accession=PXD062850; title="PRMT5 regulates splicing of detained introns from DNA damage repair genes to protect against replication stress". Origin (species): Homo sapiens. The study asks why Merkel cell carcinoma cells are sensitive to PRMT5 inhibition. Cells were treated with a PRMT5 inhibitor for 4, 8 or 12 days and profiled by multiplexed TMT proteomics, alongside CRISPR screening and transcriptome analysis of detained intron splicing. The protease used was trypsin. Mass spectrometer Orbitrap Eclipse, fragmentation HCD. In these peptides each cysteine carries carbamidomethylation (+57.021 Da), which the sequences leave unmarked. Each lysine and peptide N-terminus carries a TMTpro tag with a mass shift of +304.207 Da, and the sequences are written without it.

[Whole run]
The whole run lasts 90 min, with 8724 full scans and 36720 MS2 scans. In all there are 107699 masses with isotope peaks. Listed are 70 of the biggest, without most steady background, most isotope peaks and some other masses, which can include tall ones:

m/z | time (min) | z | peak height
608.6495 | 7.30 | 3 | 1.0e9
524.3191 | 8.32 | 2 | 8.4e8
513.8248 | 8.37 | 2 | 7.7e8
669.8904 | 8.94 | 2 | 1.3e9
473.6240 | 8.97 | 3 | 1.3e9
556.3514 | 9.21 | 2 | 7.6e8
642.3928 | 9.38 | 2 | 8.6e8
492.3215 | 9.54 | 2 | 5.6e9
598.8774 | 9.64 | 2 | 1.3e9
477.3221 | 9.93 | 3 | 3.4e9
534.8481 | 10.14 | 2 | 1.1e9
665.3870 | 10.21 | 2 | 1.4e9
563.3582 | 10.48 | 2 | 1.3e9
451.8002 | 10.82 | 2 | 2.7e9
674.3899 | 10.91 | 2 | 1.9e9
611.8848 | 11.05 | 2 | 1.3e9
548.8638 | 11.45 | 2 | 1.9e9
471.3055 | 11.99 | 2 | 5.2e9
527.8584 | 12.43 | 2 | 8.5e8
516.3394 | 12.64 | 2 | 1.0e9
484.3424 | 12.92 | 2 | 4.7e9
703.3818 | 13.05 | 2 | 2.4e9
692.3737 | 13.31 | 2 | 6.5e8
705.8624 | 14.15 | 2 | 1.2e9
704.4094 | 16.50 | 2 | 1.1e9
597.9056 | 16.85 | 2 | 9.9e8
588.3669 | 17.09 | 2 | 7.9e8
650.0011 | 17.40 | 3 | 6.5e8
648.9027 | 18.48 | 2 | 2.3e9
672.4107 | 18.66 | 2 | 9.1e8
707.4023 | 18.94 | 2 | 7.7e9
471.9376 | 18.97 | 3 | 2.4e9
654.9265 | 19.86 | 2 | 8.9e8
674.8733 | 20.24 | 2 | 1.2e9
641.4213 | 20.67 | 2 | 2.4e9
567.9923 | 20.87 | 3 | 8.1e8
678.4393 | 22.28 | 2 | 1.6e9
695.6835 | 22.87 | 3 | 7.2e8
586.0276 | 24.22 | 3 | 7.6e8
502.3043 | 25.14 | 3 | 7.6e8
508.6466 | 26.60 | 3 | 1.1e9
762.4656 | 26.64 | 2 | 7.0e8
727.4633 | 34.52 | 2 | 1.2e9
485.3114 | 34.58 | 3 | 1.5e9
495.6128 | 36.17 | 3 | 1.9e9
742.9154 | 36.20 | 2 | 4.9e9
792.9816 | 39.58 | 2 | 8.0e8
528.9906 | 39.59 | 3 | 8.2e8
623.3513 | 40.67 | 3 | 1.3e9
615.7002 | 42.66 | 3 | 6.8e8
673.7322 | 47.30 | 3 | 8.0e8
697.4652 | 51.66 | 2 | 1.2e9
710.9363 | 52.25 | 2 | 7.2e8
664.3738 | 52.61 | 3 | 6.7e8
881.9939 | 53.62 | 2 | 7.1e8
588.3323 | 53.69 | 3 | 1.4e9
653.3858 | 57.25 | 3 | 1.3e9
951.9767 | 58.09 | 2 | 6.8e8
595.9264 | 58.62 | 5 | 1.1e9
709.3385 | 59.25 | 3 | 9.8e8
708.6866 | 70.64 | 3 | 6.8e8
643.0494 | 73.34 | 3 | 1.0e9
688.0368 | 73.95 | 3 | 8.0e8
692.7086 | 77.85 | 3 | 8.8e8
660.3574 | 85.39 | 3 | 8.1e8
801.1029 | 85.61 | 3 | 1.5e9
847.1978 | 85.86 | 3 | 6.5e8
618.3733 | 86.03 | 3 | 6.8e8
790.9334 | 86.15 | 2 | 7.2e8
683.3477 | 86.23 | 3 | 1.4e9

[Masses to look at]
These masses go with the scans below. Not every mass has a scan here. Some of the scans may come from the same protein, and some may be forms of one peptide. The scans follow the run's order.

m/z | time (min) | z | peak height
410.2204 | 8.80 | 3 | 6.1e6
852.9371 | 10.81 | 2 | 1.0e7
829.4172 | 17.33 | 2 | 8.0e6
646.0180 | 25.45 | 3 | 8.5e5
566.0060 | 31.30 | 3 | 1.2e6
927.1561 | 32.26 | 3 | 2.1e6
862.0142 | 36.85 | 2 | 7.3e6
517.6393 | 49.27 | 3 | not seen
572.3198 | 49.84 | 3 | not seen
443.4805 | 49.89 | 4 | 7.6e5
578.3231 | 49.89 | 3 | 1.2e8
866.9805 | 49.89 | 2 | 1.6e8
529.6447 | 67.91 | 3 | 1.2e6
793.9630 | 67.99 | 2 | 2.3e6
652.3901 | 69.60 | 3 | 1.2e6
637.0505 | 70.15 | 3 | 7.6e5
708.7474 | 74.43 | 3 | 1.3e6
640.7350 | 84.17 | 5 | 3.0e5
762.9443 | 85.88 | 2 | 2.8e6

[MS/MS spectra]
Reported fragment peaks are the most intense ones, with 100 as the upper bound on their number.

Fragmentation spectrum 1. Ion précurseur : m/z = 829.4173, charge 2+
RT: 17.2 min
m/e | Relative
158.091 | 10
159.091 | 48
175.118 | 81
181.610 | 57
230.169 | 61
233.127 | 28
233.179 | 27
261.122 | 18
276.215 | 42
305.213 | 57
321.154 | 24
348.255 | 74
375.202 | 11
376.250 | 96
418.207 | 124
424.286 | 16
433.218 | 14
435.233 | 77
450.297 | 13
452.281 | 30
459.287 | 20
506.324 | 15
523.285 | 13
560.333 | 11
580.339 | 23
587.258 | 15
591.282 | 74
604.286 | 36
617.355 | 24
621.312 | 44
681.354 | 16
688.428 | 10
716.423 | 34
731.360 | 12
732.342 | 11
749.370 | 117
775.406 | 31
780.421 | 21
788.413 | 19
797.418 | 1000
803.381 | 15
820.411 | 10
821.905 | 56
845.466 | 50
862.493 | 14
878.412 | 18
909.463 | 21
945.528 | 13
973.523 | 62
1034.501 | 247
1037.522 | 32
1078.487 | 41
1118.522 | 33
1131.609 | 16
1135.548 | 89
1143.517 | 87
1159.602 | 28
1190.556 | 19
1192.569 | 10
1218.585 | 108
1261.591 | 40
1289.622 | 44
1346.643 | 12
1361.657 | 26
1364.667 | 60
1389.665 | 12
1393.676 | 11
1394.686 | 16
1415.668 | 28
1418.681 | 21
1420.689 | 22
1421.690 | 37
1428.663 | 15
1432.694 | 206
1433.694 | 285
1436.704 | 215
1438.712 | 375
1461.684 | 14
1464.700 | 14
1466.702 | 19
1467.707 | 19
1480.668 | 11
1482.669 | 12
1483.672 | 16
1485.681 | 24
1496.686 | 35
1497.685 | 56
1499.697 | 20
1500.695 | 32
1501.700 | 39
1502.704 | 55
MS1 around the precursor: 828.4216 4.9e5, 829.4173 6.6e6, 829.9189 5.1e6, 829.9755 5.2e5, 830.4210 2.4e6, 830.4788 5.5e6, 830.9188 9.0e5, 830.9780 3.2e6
Ion assignments: 175.118 y1; 435.233 y3; 621.312 y4; 749.370 y5; 878.412 y6; 1034.501 y8; 1135.548 y9; 376.250 b1; 523.285 b2; 681.354 b4; 780.421 b5; 909.463 b6; 1037.522 b7; 158.091 y1-NH3; 321.154 y2-NH3; 418.207 y3-NH3; 604.286 y4-NH3; 732.342 y5-NH3; 1118.522 y9-NH3; 1218.585 y10-CH4SO; 459.287 b2-CH4SO; 560.333 b3-CH4SO; 617.355 b4-CH4SO; 716.423 b5-CH4SO; 845.466 b6-CH4SO; 973.523 b7-CH4SO; 1159.602 b8-CH4SO; 1466.702 b10-NH3; 348.255 a1; 797.418 precursor-CH4SO++; 820.411 precursor-H2O++; 159.091 imm(W); 305.213 whole tag; 1467.707 b10-NH3 isotope
Suggested sequence: AM[Oxidation]TGVEQWPYR
Probability: 99%

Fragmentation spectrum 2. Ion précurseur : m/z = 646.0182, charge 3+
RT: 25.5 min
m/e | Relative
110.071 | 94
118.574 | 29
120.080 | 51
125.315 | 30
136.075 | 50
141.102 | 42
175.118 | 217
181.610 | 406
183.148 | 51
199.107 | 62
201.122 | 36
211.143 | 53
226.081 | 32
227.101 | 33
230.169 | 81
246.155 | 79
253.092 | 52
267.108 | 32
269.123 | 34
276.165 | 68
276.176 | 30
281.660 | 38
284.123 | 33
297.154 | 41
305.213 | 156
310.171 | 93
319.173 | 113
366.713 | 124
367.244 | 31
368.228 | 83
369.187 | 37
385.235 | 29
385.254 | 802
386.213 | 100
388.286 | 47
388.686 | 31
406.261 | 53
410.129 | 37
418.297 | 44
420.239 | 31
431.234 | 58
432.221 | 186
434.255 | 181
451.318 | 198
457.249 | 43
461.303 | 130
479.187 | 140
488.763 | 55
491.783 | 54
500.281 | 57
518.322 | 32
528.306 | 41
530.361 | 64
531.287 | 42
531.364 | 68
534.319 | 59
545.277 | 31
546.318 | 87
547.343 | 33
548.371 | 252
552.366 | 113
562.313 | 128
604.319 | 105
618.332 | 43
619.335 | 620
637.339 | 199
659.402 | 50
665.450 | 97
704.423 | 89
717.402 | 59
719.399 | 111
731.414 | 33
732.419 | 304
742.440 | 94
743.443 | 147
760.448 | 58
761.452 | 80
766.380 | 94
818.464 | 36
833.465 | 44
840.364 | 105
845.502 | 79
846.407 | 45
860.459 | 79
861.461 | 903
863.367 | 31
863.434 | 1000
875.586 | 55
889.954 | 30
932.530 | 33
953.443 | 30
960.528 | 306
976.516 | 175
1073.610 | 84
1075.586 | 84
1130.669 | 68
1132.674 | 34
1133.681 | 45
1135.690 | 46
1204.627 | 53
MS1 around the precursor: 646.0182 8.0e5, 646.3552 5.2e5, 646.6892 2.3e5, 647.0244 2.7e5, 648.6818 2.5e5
Ion assignments: 175.118 y1; 385.254 y3; 500.281 y4; 637.339 y5; 319.173 y5++; 766.380 y6; 863.434 y7; 432.221 y7++; 976.516 y8; 488.763 y8++; 1075.586 y9; 1204.627 y10; 434.255 b1; 562.313 b2; 619.335 b3; 732.419 b4; 861.461 b5; 960.528 b6; 1073.610 b7; 367.244 y3-H2O; 368.228 y3-NH3; 310.171 y5-H2O++; 846.407 y7-NH3; 406.261 a1; 534.319 a2; 704.423 a4; 833.465 a5; 932.530 a6; 183.148 int LP-CO; 199.107 int PE-CO; 211.143 int LP; 227.101 int PE; 253.092 int HD; 267.108 int EH; 479.187 int PEHD; 110.071 imm(H); 305.213 whole tag
Suggested sequence: EQGLEVLPEHDPIR
Probability: 99%

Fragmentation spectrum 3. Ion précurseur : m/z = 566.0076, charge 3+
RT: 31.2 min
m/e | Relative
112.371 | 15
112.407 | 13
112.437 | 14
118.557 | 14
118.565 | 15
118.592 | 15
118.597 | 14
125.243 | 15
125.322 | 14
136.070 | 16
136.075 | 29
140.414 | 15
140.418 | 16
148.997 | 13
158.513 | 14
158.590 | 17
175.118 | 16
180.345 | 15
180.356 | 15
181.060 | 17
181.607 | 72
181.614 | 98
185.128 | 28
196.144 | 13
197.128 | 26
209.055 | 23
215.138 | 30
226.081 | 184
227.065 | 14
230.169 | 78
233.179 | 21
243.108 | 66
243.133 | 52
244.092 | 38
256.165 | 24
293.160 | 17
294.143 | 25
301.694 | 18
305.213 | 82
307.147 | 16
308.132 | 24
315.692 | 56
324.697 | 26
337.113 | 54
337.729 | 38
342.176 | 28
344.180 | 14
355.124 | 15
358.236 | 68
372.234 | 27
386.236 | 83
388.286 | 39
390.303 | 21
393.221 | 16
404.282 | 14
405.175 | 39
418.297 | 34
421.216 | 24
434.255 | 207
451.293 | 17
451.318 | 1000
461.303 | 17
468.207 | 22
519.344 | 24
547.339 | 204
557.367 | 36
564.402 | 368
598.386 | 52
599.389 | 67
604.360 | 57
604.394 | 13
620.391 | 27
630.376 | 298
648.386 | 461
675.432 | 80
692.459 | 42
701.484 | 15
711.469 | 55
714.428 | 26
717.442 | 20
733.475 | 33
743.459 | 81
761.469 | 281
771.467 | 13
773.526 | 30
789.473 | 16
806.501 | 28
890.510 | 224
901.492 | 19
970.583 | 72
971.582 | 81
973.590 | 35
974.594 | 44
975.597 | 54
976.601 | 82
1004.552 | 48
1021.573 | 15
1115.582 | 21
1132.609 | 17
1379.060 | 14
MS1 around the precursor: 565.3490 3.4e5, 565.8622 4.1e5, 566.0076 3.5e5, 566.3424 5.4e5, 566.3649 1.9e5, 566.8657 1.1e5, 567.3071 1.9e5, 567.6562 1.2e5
Ion assignments: 451.318 y1; 564.402 y2; 692.459 y3; 806.501 y4; 434.255 b1; 547.339 b2; 648.386 b3; 761.469 b4; 890.510 b5; 1004.552 b6; 1132.609 b7; 675.432 y3-NH3; 789.473 y4-NH3; 630.376 b3-H2O; 743.459 b4-H2O; 1115.582 b7-NH3; 519.344 a2; 620.391 a3; 733.475 a4; 197.128 int LT-H2O; 215.138 int LT; 226.081 int EN-H2O; 243.108 int NQ; 243.133 int LE; 244.092 int EN; 344.180 int TLE; 305.213 whole tag
Suggested sequence: ELTLENQIK
Probability: 99%

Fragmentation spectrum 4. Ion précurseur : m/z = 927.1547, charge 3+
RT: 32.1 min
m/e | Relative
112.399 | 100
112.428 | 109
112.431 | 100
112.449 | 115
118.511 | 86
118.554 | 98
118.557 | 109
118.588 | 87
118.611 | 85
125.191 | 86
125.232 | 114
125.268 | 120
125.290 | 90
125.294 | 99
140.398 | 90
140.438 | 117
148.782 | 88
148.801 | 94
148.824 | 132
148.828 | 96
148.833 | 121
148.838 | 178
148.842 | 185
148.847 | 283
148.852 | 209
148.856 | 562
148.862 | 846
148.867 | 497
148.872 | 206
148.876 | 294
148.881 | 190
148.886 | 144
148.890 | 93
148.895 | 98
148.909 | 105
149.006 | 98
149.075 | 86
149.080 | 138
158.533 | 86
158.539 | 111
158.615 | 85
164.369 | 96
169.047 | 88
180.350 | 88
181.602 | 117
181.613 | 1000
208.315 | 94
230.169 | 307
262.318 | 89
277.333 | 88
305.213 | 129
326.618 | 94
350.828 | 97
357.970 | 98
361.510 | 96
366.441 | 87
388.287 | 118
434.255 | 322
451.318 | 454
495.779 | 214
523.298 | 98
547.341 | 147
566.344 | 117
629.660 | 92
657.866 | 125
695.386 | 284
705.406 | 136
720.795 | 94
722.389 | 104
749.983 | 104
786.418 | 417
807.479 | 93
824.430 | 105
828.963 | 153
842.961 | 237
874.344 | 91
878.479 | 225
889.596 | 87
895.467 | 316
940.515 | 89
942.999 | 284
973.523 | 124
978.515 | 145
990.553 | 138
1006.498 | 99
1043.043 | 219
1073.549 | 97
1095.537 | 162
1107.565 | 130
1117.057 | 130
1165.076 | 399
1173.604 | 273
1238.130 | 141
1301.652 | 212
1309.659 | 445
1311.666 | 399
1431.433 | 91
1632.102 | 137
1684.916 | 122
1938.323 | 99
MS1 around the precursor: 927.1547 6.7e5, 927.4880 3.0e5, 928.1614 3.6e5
Ion assignments: 451.318 y1; 566.344 y2; 695.386 y3; 824.430 y4; 895.467 y5; 1095.537 y7; 1073.549 y16++; 1117.057 y17++; 1173.604 y18++; 434.255 b1; 547.341 b2; 705.406 b4; 990.553 b6; 495.779 b6++; 657.866 b9++; 722.389 b10++; 786.418 b11++; 1684.916 b12; 842.961 b12++; 878.479 b13++; 942.999 b14++; 978.515 b15++; 1043.043 b16++; 1107.565 b17++; 1165.076 b18++; 1006.498 y6-H2O; 305.213 whole tag
Suggested sequence: ELSAERPLNEQIAEAEEDK
Probability: 99%

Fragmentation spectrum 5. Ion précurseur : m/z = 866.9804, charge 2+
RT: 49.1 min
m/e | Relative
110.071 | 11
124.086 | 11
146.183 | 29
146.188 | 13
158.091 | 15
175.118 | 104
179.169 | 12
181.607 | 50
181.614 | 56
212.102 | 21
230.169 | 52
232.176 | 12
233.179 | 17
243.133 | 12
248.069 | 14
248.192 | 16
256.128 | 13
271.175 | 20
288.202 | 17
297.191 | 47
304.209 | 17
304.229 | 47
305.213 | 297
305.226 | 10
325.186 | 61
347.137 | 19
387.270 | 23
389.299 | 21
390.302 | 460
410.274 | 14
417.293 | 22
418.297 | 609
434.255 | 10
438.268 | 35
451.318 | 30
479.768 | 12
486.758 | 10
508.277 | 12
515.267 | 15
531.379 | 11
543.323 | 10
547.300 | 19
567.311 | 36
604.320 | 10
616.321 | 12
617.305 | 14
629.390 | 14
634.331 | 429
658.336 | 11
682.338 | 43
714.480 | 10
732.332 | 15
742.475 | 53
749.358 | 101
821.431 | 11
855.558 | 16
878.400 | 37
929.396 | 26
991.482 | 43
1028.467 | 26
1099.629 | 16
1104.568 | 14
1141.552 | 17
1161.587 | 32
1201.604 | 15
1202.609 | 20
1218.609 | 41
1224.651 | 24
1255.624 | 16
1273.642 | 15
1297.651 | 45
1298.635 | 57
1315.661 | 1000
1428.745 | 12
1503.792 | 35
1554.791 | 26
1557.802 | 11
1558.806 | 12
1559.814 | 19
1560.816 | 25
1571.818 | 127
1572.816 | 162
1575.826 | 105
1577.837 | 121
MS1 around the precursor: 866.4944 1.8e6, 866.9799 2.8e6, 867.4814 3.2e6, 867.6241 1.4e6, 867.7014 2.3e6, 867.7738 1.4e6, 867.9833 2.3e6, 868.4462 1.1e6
Ion assignments: 175.118 y1; 288.202 y2; 387.270 y3; 547.300 y4; 634.331 y5; 749.358 y6; 878.400 y7; 991.482 y8; 1104.568 y9; 1161.587 y10; 1218.609 y11; 1315.661 y12; 658.336 y12++; 418.297 b1; 629.390 b4; 742.475 b5; 855.558 b6; 1099.629 b8; 158.091 y1-NH3; 271.175 y2-NH3; 616.321 y5-H2O; 617.305 y5-NH3; 732.332 y6-NH3; 1297.651 y12-H2O; 1298.635 y12-NH3; 390.302 a1; 714.480 a5; 212.102 int PGG; 243.133 int IE; 248.069 int SC; 325.186 int PGGI; 347.137 int SCV; 438.268 int PGGII; 567.311 int PGGIIE; 305.213 whole tag
Suggested sequence: IPGGIIEDSCVLR
Probability: 99%

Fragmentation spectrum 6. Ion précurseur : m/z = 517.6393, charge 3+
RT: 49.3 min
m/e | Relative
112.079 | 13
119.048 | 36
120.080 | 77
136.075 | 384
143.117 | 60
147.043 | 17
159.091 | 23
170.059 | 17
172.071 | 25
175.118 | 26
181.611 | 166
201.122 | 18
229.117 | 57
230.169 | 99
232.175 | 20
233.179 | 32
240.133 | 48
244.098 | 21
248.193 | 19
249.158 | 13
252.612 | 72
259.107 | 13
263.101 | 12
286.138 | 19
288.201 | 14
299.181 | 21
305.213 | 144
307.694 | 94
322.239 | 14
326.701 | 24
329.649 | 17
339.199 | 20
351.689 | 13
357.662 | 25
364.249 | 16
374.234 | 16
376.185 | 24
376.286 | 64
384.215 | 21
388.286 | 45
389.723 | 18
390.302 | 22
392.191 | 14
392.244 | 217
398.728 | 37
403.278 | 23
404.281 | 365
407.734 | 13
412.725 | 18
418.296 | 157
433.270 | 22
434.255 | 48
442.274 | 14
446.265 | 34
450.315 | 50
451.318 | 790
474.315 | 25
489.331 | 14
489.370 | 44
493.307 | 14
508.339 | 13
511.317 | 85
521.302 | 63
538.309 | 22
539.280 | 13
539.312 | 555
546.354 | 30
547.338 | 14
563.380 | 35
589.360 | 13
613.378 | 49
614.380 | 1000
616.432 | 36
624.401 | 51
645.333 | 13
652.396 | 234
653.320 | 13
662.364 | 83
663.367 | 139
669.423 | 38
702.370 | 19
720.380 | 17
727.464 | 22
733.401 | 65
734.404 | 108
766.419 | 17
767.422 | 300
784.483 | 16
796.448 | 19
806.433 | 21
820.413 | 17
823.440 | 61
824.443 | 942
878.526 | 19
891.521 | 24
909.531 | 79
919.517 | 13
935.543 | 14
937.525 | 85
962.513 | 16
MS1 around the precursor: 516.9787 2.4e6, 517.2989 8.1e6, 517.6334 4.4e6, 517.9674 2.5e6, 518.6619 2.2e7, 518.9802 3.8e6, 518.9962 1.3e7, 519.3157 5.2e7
Ion assignments: 451.318 y1; 614.380 y2; 307.694 y2++; 727.464 y3; 784.483 y4; 392.244 b1; 539.312 b2; 652.396 b3; 767.422 b4; 824.443 b5; 937.525 b6; 299.181 y2-NH3++; 521.302 b2-H2O; 806.433 b5-H2O; 919.517 b6-H2O; 364.249 a1; 511.317 a2; 624.401 a3; 796.448 a5; 909.531 a6; 201.122 int LD-CO; 229.117 int LD; 286.138 int LDG; 376.185 int FLD; 120.080 imm(F); 136.075 imm(Y); 305.213 whole tag
Suggested sequence: SFLDGIYK
Probability: 99%

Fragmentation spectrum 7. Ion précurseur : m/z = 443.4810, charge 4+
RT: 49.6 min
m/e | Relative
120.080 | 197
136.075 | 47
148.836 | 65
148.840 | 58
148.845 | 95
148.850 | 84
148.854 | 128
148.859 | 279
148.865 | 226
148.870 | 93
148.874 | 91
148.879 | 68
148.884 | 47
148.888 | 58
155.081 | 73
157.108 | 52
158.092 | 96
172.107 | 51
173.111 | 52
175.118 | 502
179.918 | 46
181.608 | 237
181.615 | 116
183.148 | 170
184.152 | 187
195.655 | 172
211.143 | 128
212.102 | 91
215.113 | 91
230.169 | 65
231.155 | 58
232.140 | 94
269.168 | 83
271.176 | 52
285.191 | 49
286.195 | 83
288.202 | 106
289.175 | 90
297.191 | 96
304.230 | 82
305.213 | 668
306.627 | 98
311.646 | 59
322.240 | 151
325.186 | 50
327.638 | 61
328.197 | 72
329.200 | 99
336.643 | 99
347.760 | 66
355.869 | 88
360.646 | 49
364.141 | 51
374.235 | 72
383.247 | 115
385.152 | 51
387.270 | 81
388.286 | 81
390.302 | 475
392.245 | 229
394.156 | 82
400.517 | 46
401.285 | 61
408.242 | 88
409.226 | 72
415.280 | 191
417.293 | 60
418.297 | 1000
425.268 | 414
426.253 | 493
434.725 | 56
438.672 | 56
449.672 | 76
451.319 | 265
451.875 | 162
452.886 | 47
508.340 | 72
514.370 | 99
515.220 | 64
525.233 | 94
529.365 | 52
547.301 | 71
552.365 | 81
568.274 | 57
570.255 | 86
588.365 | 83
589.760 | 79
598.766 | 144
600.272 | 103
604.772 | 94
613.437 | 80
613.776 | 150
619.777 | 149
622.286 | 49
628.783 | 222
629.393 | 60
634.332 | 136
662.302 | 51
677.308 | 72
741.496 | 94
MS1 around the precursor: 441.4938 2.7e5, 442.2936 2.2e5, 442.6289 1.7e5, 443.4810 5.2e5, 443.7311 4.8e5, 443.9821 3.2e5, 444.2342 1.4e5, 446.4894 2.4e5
Relative to scan 5, this peptide measures about 37.95 Da heavier. Shared peaks include that scan's b1, b4, y1, y2, y3, y4 and y5. Shifted by that mass, divided by the ion's charge: that scan's y12++ to 677.308.
Ion assignments: 175.118 y1; 288.202 y2; 387.270 y3; 547.301 y4; 634.332 y5; 394.156 y6++; 515.220 y8++; 600.272 y10++; 628.783 y11++; 677.308 y12++; 418.297 b1; 629.393 b4; 157.108 y1-H2O; 158.092 y1-NH3; 271.176 y2-NH3; 385.152 y6-H2O++; 449.672 y7-H2O++; 619.777 y11-H2O++; 390.302 a1; 212.102 int PGG; 325.186 int PGGI; 305.213 whole tag
Suggested sequence: IPGGIIEDSCVLR and a calcium ion in place of two protons (+37.947 Da), position not fixed by the fragments
Probability: 90%

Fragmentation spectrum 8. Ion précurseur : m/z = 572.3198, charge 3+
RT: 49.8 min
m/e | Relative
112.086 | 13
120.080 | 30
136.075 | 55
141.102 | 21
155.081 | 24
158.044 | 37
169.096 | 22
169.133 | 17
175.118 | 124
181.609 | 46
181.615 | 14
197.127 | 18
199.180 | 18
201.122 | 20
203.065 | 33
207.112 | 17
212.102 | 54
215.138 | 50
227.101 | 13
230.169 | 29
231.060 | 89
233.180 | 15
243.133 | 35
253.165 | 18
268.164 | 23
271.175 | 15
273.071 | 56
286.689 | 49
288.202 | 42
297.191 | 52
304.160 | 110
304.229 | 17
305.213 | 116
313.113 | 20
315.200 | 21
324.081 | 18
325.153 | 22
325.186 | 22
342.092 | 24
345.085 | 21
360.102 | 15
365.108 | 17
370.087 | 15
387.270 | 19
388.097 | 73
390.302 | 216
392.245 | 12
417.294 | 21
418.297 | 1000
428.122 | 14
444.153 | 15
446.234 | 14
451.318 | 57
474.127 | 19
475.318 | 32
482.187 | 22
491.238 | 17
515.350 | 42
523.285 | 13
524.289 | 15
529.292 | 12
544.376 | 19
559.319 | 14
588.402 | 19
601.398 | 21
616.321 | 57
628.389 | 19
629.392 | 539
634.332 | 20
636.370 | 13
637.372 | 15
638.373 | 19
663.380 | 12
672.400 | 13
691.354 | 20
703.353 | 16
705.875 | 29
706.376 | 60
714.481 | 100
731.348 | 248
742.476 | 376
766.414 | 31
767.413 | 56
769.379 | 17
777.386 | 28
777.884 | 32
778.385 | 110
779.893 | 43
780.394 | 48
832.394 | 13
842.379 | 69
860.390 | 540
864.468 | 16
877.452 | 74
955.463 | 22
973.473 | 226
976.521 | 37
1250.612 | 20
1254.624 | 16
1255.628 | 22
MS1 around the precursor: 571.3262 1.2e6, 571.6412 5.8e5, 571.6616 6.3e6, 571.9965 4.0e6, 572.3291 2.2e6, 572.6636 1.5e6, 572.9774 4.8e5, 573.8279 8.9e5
Relative to scan 5, this peptide measures about 18.01 Da lighter. Recurring here: scan 5's b1, b4, b5, y1, y2, y3 and y5. Moved by the same mass: scan 5's y6 to 731.348, y7 to 860.390, y8 to 973.473.
Ion assignments: 175.118 y1; 288.202 y2; 387.270 y3; 634.332 y5; 731.348 y6; 860.390 y7; 973.473 y8; 418.297 b1; 515.350 b2; 629.392 b4; 742.476 b5; 271.175 y2-NH3; 529.292 y4-H2O; 616.321 y5-H2O; 842.379 y7-H2O; 955.463 y8-H2O; 390.302 a1; 544.376 a3; 601.398 a4; 714.481 a5; 155.081 int PG; 212.102 int PGG; 215.138 int IE-CO; 243.133 int IE; 325.186 int PGGI; 345.085 int D[Dehydrated]SC; 444.153 int D[Dehydrated]SCV; 474.127 int ED[Dehydrated]SC; 112.086 imm(R-NH3); 305.213 whole tag
Suggested sequence: IPGGIIED[Dehydrated]SCVLR
Probability: 55%
Other candidates: IPGGIIEDS[Dehydrated]CVLR - 30%

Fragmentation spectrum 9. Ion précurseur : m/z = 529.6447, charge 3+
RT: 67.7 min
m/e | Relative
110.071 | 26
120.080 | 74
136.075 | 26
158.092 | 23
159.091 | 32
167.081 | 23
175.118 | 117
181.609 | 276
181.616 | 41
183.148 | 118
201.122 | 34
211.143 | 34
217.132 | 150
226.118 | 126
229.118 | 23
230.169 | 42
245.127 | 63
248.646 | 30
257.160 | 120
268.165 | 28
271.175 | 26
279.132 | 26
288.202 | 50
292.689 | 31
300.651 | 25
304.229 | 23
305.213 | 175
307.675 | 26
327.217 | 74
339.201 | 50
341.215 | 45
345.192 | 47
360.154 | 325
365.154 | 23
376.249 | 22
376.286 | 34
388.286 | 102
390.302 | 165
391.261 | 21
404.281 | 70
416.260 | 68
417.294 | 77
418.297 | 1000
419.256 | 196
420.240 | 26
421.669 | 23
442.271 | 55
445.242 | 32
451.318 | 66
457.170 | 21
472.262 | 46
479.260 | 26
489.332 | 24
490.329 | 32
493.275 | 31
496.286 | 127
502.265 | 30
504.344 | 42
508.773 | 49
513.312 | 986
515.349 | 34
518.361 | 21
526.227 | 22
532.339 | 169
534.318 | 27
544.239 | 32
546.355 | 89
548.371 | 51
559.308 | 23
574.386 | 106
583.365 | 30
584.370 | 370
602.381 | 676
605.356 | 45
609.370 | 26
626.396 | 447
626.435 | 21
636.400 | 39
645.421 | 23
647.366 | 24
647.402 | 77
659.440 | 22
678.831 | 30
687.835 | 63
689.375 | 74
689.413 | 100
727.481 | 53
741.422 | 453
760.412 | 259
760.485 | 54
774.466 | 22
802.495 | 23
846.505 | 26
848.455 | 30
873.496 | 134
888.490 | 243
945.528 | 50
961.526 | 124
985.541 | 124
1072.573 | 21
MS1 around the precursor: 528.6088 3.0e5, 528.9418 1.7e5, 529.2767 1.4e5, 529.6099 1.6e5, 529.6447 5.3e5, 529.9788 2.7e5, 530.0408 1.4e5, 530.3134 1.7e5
Ion assignments: 175.118 y1; 288.202 y2; 416.260 y3; 513.312 y4; 257.160 y4++; 626.396 y5; 741.422 y6; 888.490 y7; 985.541 y8; 493.275 y8++; 1072.573 y9; 418.297 b1; 515.349 b2; 602.381 b3; 846.505 b5; 961.526 b6; 158.092 y1-NH3; 271.175 y2-NH3; 496.286 y4-NH3; 248.646 y4-NH3++; 609.370 y5-NH3; 584.370 b3-H2O; 390.302 a1; 574.386 a3; 183.148 int IP-CO; 201.122 int DI-CO; 211.143 int IP; 217.132 int PF-CO; 226.118 int PQ; 229.118 int DI; 245.127 int PF; 339.201 int IPQ; 360.154 int PFD; 544.239 int PSPFD; 120.080 imm(F); 305.213 whole tag
Suggested sequence: LPSPFDIPQIR
Probability: 99%

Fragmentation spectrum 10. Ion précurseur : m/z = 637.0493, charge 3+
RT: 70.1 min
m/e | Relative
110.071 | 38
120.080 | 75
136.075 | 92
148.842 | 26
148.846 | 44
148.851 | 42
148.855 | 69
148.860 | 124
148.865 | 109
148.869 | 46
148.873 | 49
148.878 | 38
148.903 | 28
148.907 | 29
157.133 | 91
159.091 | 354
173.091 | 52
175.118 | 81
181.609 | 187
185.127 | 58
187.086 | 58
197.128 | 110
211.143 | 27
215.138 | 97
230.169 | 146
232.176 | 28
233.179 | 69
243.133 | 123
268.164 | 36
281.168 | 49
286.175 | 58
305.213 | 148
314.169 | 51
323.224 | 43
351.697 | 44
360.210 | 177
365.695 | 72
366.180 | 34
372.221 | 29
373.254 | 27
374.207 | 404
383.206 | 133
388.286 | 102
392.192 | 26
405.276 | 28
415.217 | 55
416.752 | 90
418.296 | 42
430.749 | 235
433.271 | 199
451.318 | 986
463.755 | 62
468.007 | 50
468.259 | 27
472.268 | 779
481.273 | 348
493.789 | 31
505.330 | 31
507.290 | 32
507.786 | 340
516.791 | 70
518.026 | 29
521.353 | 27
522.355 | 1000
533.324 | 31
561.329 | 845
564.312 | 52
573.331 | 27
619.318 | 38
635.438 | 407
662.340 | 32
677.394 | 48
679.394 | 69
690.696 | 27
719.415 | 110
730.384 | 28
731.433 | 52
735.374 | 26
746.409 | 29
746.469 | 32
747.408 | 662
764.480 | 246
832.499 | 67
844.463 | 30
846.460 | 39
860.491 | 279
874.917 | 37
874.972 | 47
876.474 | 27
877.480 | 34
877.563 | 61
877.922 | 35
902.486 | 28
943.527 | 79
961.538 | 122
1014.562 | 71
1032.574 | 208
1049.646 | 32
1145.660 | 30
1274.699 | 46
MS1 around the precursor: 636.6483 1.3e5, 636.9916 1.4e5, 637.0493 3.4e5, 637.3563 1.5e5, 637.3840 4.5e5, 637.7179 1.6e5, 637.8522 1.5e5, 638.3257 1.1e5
Ion assignments: 451.318 y1; 522.355 y2; 635.438 y3; 764.480 y4; 877.563 y5; 1049.646 y7; 433.271 b1; 561.329 b2; 747.408 b3; 860.491 b4; 961.538 b5; 1032.574 b6; 1145.660 b7; 1274.699 b8; 505.330 y2-NH3; 746.469 y4-H2O; 730.384 b3-NH3; 943.527 b5-H2O; 1014.562 b6-H2O; 405.276 a1; 719.415 a3; 832.499 a4; 157.133 int AL-CO; 173.091 int TA; 185.127 int AL; 197.128 int IT-H2O; 215.138 int IT; 243.133 int LE; 268.164 int ITA-H2O; 286.175 int ITA; 314.169 int ALE; 415.217 int TALE; 159.091 imm(W); 305.213 whole tag
Suggested sequence: QQWITALELAK
Probability: 99%

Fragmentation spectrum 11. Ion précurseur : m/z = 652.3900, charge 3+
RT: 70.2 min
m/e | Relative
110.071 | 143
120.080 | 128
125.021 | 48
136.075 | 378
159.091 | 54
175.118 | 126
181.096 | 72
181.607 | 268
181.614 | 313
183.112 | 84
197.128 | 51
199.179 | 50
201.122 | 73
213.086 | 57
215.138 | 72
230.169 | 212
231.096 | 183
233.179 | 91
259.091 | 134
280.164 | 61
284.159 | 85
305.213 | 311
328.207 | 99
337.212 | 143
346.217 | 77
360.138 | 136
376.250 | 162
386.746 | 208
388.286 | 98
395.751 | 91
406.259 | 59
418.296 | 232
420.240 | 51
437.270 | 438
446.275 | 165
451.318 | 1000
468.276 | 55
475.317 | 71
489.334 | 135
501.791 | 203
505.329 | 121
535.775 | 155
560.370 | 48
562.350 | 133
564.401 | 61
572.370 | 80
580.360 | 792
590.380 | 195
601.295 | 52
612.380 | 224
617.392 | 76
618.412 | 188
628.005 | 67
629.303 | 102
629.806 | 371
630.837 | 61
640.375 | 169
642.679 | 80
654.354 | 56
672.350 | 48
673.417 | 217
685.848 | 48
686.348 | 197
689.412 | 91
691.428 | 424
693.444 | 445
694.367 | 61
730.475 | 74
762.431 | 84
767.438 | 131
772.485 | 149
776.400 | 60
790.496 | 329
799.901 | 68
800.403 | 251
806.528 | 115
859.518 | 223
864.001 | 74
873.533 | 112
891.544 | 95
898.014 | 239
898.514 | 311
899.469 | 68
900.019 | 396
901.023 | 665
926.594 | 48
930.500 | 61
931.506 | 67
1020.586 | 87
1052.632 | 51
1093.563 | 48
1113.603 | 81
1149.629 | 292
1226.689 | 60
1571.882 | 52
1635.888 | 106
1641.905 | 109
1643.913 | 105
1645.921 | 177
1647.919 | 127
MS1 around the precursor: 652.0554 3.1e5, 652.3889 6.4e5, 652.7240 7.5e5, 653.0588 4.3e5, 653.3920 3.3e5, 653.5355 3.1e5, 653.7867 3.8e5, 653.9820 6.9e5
Ion assignments: 451.318 y1; 580.360 y2; 693.444 y3; 806.528 y4; 418.296 b1; 489.334 b2; 590.380 b3; 691.428 b4; 790.496 b5; 891.544 b6; 1020.586 b7; 1149.629 b8; 562.350 y2-H2O; 572.370 b3-H2O; 673.417 b4-H2O; 772.485 b5-H2O; 873.533 b6-H2O; 360.138 int TEE; 305.213 whole tag
Suggested sequence: LATTVTEEILEK
Probability: 99%

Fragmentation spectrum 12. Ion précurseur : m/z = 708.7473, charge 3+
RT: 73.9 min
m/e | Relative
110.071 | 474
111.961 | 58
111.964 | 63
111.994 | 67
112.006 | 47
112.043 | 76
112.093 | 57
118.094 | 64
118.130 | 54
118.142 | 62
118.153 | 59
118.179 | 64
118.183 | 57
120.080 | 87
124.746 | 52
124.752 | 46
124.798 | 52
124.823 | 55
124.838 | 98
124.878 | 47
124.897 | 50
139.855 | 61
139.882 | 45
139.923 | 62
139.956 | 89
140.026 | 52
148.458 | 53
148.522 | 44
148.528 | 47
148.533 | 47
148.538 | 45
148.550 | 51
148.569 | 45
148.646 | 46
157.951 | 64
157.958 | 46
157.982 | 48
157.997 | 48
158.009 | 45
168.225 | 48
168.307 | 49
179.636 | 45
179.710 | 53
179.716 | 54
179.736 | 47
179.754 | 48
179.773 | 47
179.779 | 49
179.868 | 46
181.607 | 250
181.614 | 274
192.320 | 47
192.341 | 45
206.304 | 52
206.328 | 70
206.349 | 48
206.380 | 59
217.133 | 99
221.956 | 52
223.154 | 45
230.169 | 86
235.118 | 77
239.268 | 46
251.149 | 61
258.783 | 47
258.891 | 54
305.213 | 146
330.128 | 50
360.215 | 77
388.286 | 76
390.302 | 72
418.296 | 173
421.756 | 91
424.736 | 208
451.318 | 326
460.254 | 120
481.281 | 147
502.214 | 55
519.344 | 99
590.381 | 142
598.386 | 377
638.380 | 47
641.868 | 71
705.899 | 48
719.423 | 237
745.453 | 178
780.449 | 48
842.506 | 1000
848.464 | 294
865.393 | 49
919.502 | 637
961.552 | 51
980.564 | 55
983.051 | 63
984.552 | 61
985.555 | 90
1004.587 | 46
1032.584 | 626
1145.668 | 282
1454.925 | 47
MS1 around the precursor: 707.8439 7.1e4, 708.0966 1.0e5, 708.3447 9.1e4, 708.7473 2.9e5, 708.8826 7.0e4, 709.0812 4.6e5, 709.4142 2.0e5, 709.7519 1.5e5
Ion assignments: 451.318 y1; 598.386 y2; 745.453 y3; 842.506 y4; 421.756 y4++; 418.296 b1; 519.344 b2; 590.381 b3; 719.423 b4; 848.464 b5; 919.502 b6; 1032.584 b7; 1145.668 b8; 641.868 b9++; 390.302 a1; 1004.587 a7; 223.154 int LH-CO; 235.118 int HP; 251.149 int LH; 330.128 int AEE; 110.071 imm(H); 120.080 imm(F); 305.213 whole tag
Suggested sequence: ITAEEALLHPFFK
Probability: 99%

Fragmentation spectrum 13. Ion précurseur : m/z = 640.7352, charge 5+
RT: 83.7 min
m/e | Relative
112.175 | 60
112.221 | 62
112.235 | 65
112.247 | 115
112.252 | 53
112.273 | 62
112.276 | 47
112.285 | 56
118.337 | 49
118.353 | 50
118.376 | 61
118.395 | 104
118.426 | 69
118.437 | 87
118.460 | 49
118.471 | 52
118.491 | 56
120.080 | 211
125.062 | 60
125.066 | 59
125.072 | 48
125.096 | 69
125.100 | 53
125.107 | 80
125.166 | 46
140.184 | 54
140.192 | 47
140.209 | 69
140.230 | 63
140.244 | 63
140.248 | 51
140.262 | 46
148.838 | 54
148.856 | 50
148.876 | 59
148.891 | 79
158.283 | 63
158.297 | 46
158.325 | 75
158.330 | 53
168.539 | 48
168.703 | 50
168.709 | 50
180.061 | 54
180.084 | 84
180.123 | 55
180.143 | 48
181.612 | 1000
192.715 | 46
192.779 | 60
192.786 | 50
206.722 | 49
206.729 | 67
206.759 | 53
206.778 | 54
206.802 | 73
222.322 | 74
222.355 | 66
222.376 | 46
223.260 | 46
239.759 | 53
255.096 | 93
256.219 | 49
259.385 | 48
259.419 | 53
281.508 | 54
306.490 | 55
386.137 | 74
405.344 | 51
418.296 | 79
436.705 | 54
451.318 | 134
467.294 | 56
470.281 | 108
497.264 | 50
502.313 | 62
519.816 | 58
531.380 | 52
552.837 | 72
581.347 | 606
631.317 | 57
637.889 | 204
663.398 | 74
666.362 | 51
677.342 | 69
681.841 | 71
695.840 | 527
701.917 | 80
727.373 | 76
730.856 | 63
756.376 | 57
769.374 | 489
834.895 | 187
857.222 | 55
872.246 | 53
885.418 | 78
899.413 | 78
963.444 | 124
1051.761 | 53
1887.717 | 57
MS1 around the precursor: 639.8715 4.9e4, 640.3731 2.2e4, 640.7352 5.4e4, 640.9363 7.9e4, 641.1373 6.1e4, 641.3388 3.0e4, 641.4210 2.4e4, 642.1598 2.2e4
Ion assignments: 451.318 y1; 663.398 y3; 502.313 y6++; 552.837 y7++; 581.347 y8++; 637.889 y9++; 701.917 y10++; 677.342 b3; 631.317 b8++; 695.840 b9++; 769.374 b10++; 834.895 b11++; 899.413 b12++; 963.444 b13++; 120.080 imm(F)
Suggested sequence: QEDEREVAEFMEQLGTALRPDK
Probability: 99%

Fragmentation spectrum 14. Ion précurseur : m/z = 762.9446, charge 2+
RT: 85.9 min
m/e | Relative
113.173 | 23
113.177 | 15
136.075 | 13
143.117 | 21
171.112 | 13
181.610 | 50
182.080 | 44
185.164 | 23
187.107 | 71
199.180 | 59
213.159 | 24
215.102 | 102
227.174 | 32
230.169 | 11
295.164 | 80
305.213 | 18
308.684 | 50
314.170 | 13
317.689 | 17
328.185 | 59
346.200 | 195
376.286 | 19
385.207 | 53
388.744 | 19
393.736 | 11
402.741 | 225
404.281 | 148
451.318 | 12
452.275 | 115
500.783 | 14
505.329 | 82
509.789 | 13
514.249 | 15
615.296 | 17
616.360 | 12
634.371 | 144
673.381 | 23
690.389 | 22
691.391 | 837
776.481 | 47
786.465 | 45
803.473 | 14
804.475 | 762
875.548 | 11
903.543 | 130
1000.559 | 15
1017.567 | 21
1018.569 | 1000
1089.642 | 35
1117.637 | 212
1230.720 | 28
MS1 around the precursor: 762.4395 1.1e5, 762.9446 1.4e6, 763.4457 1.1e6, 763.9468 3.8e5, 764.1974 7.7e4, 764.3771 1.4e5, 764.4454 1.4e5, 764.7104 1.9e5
Ion assignments: 182.080 y1; 295.164 y2; 404.281 b1; 505.329 b2; 634.371 b3; 691.391 b4; 804.475 b5; 903.543 b6; 1018.569 b7; 1117.637 b8; 1230.720 b9; 616.360 b3-H2O; 673.381 b4-H2O; 786.465 b5-H2O; 1000.559 b7-H2O; 376.286 a1; 776.481 a5; 875.548 a6; 1089.642 a8; 143.117 int GL-CO; 171.112 int GL; 185.164 int LV-CO; 187.107 int VD-CO; 199.180 int IL-CO; 213.159 int LV; 215.102 int VD; 227.174 int IL; 314.170 int VDV; 328.185 int LVD; 385.207 int GLVD; 136.075 imm(Y); 305.213 whole tag
Suggested sequence: VTEGLVDVILY
Probability: 99%

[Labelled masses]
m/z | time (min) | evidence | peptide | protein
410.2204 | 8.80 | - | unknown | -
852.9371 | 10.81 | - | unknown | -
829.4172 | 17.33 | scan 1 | AM[Oxidation]TGVEQWPYR | CCT3
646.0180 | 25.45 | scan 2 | EQGLEVLPEHDPIR | JMJD1C
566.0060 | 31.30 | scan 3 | ELTLENQIK | JMJD1C
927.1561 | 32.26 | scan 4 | ELSAERPLNEQIAEAEEDK | SCG3
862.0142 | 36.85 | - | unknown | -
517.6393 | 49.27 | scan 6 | SFLDGIYK | MTMR12
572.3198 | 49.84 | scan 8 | IPGGIIED[Dehydrated]SCVLR (site uncertain) | CCT3
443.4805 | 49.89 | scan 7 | IPGGIIEDSCVLR with a calcium ion in place of two protons (+37.947 Da); the site is not settled | CCT3
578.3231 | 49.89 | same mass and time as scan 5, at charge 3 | IPGGIIEDSCVLR | CCT3
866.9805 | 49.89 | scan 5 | IPGGIIEDSCVLR | CCT3
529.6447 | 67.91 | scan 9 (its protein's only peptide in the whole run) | LPSPFDIPQIR | REC8 (rests on one peptide)
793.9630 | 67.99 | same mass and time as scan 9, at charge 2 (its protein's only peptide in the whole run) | LPSPFDIPQIR | REC8 (rests on one peptide)
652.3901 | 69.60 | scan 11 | LATTVTEEILEK | HNRNPR
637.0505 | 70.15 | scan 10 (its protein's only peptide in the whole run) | QQWITALELAK | OSBP2 (rests on one peptide)
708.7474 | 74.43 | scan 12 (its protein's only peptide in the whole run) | ITAEEALLHPFFK | CDC7 (rests on one peptide)
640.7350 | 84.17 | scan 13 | QEDEREVAEFMEQLGTALRPDK | KMT2D
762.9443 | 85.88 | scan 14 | VTEGLVDVILY | HNRNPR

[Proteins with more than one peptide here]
- Scans 1, 5, 7 and 8: 2 peptides of T-complex protein 1 subunit gamma (CCT3, P49368). These scans cover residues 204-216 and 428-438 of its 545 residues.
- Scans 2 and 3: 2 peptides of Probable JmjC domain-containing histone demethylation protein 2C (JMJD1C, Q15652). These scans cover residues 2029-2037 and 2412-2425 of its 2540 residues.
- Scans 11 and 14: 2 peptides of Heterogeneous nuclear ribonucleoprotein R (HNRNPR, O43390). These scans cover residues 269-279 and 348-359 of its 633 residues.